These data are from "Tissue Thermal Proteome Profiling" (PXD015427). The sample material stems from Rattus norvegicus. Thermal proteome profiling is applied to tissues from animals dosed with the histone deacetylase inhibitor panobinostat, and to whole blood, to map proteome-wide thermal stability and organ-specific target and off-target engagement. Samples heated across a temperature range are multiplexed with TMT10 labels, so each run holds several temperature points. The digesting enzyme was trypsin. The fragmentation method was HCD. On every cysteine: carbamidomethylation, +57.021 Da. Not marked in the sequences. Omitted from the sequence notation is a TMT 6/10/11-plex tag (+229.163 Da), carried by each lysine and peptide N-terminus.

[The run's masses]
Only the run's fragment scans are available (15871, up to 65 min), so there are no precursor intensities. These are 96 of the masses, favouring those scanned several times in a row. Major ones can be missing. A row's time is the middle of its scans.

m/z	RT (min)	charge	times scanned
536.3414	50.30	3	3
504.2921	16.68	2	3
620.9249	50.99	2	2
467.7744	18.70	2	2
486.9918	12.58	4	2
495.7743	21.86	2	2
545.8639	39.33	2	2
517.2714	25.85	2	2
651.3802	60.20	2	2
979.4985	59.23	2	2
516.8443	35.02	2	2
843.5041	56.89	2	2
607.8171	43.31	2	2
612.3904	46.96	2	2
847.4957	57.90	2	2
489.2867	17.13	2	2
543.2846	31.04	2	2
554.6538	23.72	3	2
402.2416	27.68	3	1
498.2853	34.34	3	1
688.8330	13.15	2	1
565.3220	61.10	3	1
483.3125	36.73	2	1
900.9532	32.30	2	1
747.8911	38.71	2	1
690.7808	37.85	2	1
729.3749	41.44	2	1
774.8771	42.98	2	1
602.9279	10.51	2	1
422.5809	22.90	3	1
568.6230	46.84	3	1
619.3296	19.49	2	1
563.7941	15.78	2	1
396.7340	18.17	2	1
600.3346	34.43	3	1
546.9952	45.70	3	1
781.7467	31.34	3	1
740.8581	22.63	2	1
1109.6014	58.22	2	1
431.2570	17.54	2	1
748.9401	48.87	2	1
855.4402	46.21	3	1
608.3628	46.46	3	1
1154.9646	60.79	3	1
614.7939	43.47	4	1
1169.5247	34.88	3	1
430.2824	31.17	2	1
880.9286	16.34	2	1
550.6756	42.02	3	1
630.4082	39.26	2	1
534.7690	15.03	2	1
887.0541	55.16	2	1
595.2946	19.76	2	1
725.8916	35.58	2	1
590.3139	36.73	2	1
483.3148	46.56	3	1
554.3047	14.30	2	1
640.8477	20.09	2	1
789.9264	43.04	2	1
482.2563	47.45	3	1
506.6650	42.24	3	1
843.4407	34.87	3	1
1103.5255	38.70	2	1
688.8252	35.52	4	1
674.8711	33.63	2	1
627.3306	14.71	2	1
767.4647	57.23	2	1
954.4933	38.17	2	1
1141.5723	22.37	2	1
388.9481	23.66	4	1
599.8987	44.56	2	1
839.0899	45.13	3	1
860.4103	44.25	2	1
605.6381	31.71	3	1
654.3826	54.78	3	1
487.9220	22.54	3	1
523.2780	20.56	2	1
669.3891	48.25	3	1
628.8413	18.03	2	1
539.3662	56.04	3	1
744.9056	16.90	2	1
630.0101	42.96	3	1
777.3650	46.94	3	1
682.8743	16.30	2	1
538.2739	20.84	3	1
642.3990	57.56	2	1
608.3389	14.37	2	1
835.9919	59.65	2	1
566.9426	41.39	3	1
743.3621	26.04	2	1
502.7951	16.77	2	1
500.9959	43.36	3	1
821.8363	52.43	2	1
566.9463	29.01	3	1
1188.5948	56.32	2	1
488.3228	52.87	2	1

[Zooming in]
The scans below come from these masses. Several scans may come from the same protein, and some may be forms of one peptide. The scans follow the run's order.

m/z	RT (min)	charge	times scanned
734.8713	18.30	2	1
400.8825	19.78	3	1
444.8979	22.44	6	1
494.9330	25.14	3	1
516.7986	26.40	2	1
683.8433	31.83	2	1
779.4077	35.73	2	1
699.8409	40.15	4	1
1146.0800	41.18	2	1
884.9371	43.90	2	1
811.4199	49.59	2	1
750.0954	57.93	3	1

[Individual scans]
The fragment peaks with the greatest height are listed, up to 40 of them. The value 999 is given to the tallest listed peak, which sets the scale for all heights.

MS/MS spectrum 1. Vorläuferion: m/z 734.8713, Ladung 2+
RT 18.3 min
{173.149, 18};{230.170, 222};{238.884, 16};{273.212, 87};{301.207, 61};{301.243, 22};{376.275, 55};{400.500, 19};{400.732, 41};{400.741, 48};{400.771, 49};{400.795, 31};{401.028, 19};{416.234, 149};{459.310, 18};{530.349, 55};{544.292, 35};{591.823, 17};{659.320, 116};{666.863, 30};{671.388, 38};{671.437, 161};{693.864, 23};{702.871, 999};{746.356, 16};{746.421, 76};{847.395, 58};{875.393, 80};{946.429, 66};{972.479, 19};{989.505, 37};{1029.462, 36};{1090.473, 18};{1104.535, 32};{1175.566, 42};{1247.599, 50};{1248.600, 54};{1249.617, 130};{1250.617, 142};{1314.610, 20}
Annotation: y_1 = 376.275, b_1 = 301.207, b_2 = 416.234, b_3 = 544.292, b_4 = 659.320, b_5 = 746.356, b_6 = 875.393, b_7 = 946.429, y_2-CH4SO = 459.310, y_3-CH4SO = 530.349, y_5-CH4SO = 746.421, y_7-CH4SO = 989.505, y_8-CH4SO = 1104.535, b_8-CH4SO = 1029.462, a_1 = 273.212, a_6 = 847.395, p-CH4SO++ = 702.871, whole tag = 230.170
Candidate peptides:
  ADQDSEAM[+15.9949]K | 0.99

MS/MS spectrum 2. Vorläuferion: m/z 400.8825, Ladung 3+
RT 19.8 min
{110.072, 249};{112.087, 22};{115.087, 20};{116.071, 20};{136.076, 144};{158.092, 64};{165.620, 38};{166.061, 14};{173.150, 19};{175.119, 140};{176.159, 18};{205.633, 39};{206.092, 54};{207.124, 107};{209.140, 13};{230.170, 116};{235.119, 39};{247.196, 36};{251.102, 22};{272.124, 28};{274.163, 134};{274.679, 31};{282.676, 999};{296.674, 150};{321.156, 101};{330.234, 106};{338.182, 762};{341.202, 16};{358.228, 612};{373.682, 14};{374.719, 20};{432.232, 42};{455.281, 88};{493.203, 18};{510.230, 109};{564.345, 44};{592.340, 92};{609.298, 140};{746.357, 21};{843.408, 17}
Annotation: y_1 = 175.119, y_2 = 338.182, y_4 = 510.230, y_5 = 609.298, y_6 = 746.357, y_6++ = 373.682, y_7 = 843.408, b_1 = 358.228, b_2 = 455.281, b_3 = 592.340, b_3++ = 296.674, b_5++ = 374.719, b_6++ = 432.232, y_1-NH3 = 158.092, y_2-NH3 = 321.156, y_4-NH3 = 493.203, a_1 = 330.234, a_3 = 564.345, int(PH-CO) = 207.124, int(PH) = 235.119, int(VGD) = 272.124, imm. H = 110.072, imm. R-NH3 = 112.087, imm. Y = 136.076, whole tag = 230.170
Candidate peptides:
  QPHVGDYR | 0.99

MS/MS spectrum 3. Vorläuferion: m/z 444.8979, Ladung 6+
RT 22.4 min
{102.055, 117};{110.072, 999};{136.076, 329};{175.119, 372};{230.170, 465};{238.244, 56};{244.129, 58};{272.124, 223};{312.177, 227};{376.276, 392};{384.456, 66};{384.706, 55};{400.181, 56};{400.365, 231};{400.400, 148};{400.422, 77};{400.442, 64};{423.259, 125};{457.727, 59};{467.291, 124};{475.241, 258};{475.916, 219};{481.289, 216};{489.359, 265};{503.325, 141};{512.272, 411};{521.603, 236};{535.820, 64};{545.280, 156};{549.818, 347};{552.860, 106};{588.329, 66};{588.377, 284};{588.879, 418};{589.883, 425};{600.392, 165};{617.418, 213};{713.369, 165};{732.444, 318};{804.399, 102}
Annotation: y_1 = 175.119, y_2 = 312.177, y_3 = 475.241, y_4 = 588.329, y_6 = 804.399, b_5++ = 481.289, b_6++ = 549.818, b_9++ = 713.369, b_9+++ = 475.916, b_10+++ = 521.603, b_11+++ = 545.280, y_7-H2O++ = 457.727, imm. E = 102.055, imm. H = 110.072, imm. Y = 136.076, whole tag = 230.170
Candidate peptides:
  ETSGKHPDDHAVQSEIYHR | 0.98

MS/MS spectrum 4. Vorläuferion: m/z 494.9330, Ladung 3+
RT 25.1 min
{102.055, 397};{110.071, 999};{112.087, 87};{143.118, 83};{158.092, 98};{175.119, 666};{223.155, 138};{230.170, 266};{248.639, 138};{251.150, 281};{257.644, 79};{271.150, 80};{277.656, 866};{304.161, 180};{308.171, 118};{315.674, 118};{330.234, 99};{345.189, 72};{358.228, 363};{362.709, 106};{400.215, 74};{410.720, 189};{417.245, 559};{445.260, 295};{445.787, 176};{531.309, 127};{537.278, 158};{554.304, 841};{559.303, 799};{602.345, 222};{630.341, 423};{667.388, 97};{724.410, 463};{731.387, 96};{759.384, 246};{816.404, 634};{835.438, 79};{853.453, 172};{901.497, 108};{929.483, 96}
Annotation: y_1 = 175.119, y_2 = 304.161, y_3 = 417.245, y_4 = 554.304, y_4++ = 277.656, y_5 = 667.388, y_6 = 724.410, y_6++ = 362.709, y_7 = 853.453, b_1 = 358.228, b_2 = 445.260, b_3 = 559.303, b_4 = 630.341, b_5 = 759.384, b_6 = 816.404, b_7 = 929.483, y_1-NH3 = 158.092, y_3-NH3 = 400.215, y_4-NH3 = 537.278, y_7-H2O = 835.438, a_1 = 330.234, a_3 = 531.309, a_4 = 602.345, a_5 = 731.387, a_7 = 901.497, int(IH-CO) = 223.155, int(IH) = 251.150, int(GIH) = 308.171, imm. E = 102.055, imm. H = 110.071, imm. R-NH3 = 112.087, whole tag = 230.170
Candidate peptides:
  QSNAEGIHLER | 0.99

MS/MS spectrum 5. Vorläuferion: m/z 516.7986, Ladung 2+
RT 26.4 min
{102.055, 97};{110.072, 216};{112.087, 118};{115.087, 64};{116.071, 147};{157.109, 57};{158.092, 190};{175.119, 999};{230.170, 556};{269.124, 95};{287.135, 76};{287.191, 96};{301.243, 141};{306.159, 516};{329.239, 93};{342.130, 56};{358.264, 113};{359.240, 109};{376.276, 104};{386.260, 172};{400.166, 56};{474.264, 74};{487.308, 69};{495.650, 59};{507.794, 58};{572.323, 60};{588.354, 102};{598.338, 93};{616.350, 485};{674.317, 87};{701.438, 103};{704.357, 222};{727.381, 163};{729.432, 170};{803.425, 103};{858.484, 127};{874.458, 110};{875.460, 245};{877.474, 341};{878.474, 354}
Annotation: y_1 = 175.119, y_6 = 704.357, b_1 = 329.239, b_2 = 386.260, b_4 = 616.350, b_5 = 729.432, b_6 = 858.484, y_1-H2O = 157.109, y_1-NH3 = 158.092, y_2-NH3 = 287.135, b_4-H2O = 598.338, a_1 = 301.243, a_2 = 358.264, a_3 = 487.308, a_4 = 588.354, a_5 = 701.438, p-H2O++ = 507.794, imm. E = 102.055, imm. R-NH3 = 112.087, whole tag = 230.170
Candidate peptides:
  VGETLER | 0.90

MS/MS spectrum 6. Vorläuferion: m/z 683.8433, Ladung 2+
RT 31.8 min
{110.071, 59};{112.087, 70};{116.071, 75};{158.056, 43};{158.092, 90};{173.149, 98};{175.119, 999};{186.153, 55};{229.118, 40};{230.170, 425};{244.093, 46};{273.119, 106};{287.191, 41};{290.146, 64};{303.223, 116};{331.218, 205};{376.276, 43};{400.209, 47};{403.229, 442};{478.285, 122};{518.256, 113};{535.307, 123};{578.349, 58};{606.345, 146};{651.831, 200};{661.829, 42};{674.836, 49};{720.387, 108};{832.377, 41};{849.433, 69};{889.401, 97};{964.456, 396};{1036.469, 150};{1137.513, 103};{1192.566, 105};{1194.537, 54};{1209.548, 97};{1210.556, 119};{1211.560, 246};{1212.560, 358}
Annotation: y_1 = 175.119, y_2 = 290.146, y_3 = 403.229, y_4 = 518.256, y_7 = 832.377, y_8 = 889.401, y_9 = 1036.469, b_1 = 331.218, b_2 = 478.285, b_3 = 535.307, b_4 = 606.345, b_5 = 720.387, b_6 = 849.433, b_7 = 964.456, b_9 = 1192.566, y_1-NH3 = 158.092, y_2-NH3 = 273.119, a_1 = 303.223, a_4 = 578.349, p-H2O++ = 674.836, int(DI) = 229.118, int(NE) = 244.093, imm. R-NH3 = 112.087, whole tag = 230.170
Candidate peptides:
  TFGANEDIDR | 0.99

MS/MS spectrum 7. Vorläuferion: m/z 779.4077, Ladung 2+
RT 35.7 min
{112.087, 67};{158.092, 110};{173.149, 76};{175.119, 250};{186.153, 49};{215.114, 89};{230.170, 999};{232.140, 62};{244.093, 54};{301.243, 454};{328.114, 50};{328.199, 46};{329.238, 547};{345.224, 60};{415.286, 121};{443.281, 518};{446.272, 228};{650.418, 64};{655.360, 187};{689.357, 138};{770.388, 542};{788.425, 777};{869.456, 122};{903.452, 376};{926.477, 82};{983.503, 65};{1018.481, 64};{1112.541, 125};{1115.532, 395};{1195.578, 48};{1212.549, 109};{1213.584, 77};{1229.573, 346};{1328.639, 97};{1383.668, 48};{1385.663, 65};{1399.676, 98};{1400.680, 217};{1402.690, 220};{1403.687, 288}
Annotation: y_1 = 175.119, y_2 = 232.140, y_3 = 345.224, y_4 = 446.272, y_7 = 689.357, y_8 = 788.425, y_9 = 903.452, y_10 = 1018.481, y_11 = 1115.532, y_12 = 1229.573, b_1 = 329.238, b_2 = 443.281, b_4 = 655.360, b_5 = 770.388, b_6 = 869.456, b_7 = 926.477, b_8 = 983.503, b_9 = 1112.541, b_10 = 1213.584, y_1-NH3 = 158.092, y_2-NH3 = 215.114, y_3-NH3 = 328.199, y_12-NH3 = 1212.549, b_10-H2O = 1195.578, a_1 = 301.243, a_2 = 415.286, int(GGE) = 244.093, int(PDD) = 328.114, imm. R-NH3 = 112.087, whole tag = 230.170
Candidate peptides:
  VNPDDVGGETLGR | 0.75

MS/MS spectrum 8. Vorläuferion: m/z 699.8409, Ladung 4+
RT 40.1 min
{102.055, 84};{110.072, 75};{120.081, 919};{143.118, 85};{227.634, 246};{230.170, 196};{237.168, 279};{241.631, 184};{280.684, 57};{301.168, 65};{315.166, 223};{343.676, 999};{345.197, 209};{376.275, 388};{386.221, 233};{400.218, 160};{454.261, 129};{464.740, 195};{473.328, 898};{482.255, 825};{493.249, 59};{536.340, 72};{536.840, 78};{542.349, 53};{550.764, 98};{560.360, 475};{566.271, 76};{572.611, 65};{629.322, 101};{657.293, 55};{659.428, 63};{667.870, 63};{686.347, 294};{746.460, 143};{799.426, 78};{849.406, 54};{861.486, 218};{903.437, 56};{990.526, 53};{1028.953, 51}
Annotation: y_1 = 376.275, y_2 = 473.328, y_2++ = 237.168, y_3 = 560.360, y_3++ = 280.684, y_4 = 659.428, y_5 = 746.460, y_6 = 861.486, y_7 = 990.526, b_1 = 345.197, b_2 = 482.255, b_2++ = 241.631, b_3 = 629.322, b_3++ = 315.166, b_4 = 686.347, b_4++ = 343.676, b_5 = 799.426, b_5++ = 400.218, b_6++ = 464.740, b_7++ = 493.249, b_8++ = 550.764, y_3-H2O = 542.349, a_2 = 454.261, imm. E = 102.055, imm. H = 110.072, imm. F = 120.081, whole tag = 230.170
Candidate peptides:
  DHFGLEGDEESTM[+15.9949]LEDSVSPK | 0.99

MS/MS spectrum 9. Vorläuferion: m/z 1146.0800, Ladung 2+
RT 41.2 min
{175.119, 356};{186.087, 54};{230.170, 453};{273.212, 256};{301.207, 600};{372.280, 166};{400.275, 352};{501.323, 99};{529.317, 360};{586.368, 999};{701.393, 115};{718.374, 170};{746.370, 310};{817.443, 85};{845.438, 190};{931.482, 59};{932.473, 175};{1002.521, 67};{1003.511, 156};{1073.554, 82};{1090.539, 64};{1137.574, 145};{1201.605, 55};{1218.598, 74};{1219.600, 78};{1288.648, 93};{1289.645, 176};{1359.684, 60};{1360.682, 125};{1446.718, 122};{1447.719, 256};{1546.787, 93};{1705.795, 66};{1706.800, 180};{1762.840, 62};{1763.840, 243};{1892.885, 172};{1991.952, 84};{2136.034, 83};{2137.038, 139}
Annotation: y_1 = 175.119, y_5 = 586.368, y_6 = 701.393, y_8 = 931.482, y_9 = 1002.521, y_10 = 1073.554, y_12 = 1288.648, y_13 = 1359.684, y_14 = 1446.718, b_1 = 301.207, b_2 = 400.275, b_3 = 529.317, b_5 = 746.370, b_6 = 845.438, b_7 = 932.473, b_8 = 1003.511, b_9 = 1090.539, b_10 = 1218.598, b_11 = 1289.645, b_12 = 1360.682, b_15 = 1705.795, a_1 = 273.212, a_2 = 372.280, a_3 = 501.323, a_5 = 718.374, a_6 = 817.443, p-NH3++ = 1137.574, int(GQ) = 186.087, whole tag = 230.170, b_10 13C = 1219.600
Candidate peptides:
  AVEGCVSASQAATEDGQLLR | 0.99

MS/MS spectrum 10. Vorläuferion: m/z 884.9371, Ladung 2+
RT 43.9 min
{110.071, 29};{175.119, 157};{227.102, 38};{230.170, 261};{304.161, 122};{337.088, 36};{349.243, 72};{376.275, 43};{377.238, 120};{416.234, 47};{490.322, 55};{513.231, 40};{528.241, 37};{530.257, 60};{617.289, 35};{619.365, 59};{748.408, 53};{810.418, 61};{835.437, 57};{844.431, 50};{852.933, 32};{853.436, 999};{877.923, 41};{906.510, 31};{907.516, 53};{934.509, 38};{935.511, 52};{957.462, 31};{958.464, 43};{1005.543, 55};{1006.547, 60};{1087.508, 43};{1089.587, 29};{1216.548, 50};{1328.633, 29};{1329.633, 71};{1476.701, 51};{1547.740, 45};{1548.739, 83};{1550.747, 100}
Annotation: y_1 = 175.119, y_2 = 304.161, y_4 = 530.257, y_5 = 617.289, b_1 = 377.238, b_2 = 490.322, b_3 = 619.365, b_4 = 748.408, b_5 = 835.437, b_6 = 934.509, b_7 = 1005.543, y_4-NH3 = 513.231, y_9-CH4SO = 957.462, y_12-CH4SO = 1328.633, a_1 = 349.243, a_6 = 906.510, p-CH4SO++ = 852.933, whole tag = 230.170, b_7 13C = 1006.547
Candidate peptides:
  FLEESVAM[+15.9949]SPEER | 0.99

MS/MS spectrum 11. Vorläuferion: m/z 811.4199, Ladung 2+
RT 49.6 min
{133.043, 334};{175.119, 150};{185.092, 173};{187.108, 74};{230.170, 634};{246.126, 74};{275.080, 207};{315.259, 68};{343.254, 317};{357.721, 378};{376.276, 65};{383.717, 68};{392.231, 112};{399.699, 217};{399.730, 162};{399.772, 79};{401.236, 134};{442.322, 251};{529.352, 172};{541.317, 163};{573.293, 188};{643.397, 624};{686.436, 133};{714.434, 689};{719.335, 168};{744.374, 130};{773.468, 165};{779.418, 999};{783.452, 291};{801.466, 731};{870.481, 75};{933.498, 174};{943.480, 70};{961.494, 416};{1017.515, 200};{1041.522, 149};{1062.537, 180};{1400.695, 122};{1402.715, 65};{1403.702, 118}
Annotation: y_1 = 175.119, y_8 = 1017.515, y_7-H2O = 870.481, b_3-CH4SO = 541.317, p-CH4SO++ = 779.418, whole tag = 230.170
Candidate peptides:
  M[+15.9949]LDEIEELTQR | 0.60
  M[+15.9949]HRACVRYQR | 0.10
Another sequence also explains some of the peaks.

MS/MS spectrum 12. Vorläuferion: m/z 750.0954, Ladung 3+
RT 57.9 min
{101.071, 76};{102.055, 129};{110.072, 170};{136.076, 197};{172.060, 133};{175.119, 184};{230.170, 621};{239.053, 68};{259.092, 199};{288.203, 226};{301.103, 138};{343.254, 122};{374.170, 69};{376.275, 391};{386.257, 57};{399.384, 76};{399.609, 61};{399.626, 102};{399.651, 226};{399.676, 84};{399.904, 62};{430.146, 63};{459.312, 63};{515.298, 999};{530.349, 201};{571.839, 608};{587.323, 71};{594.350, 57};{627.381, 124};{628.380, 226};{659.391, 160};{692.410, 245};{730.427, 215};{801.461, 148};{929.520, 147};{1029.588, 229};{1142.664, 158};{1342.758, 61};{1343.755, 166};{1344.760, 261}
Annotation: y_1 = 376.275, y_3 = 594.350, b_8 = 1029.588, b_8++ = 515.298, b_9 = 1142.664, b_9++ = 571.839, b_10++ = 628.380, b_11++ = 692.410, y_2-CH4SO = 459.312, y_3-CH4SO = 530.349, y_4-CH4SO = 659.391, y_5-CH4SO = 730.427, y_6-CH4SO = 801.461, y_7-CH4SO = 929.520, imm. Q = 101.071, imm. E = 102.055, whole tag = 230.170
Candidate peptides:
  RVAGSVTELIQAAEAM[+15.9949]K | 0.90

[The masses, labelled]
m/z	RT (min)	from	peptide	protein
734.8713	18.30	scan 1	ADQDSEAM[+15.9949]K	Tln1
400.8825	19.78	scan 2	QPHVGDYR	Psme1
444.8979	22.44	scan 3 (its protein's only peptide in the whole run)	ETSGKHPDDHAVQSEIYHR	Atg4c (rests on one peptide)
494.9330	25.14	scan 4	QSNAEGIHLER	Fryl
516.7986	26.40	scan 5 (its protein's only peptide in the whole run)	VGETLER	Nek3 (rests on one peptide)
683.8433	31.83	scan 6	TFGANEDIDR	Fryl
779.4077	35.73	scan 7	VNPDDVGGETLGR (uncertain)	-
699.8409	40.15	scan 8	DHFGLEGDEESTM[+15.9949]LEDSVSPK	Tln1
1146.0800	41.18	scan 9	AVEGCVSASQAATEDGQLLR	Tln1
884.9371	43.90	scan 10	FLEESVAM[+15.9949]SPEER	Uchl3
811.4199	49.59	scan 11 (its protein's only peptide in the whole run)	M[+15.9949]LDEIEELTQR (uncertain)	Rab11fip3, if the peptide is right (rests on one peptide)
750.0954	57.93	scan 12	RVAGSVTELIQAAEAM[+15.9949]K	Tln1

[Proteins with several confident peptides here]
- Scans 1, 8, 9 and 12: 4 peptides of Talin 1 (Tln1, G3V852). These scans cover residues 456-476, 795-814, 2324-2340 and 2495-2503 of its 2590 residues.
- Scans 4 and 6: 2 peptides of FRY like transcription coactivator (Fryl, D3ZQY4). These scans cover residues 1909-1919 and 2917-2926 of its 3118 residues.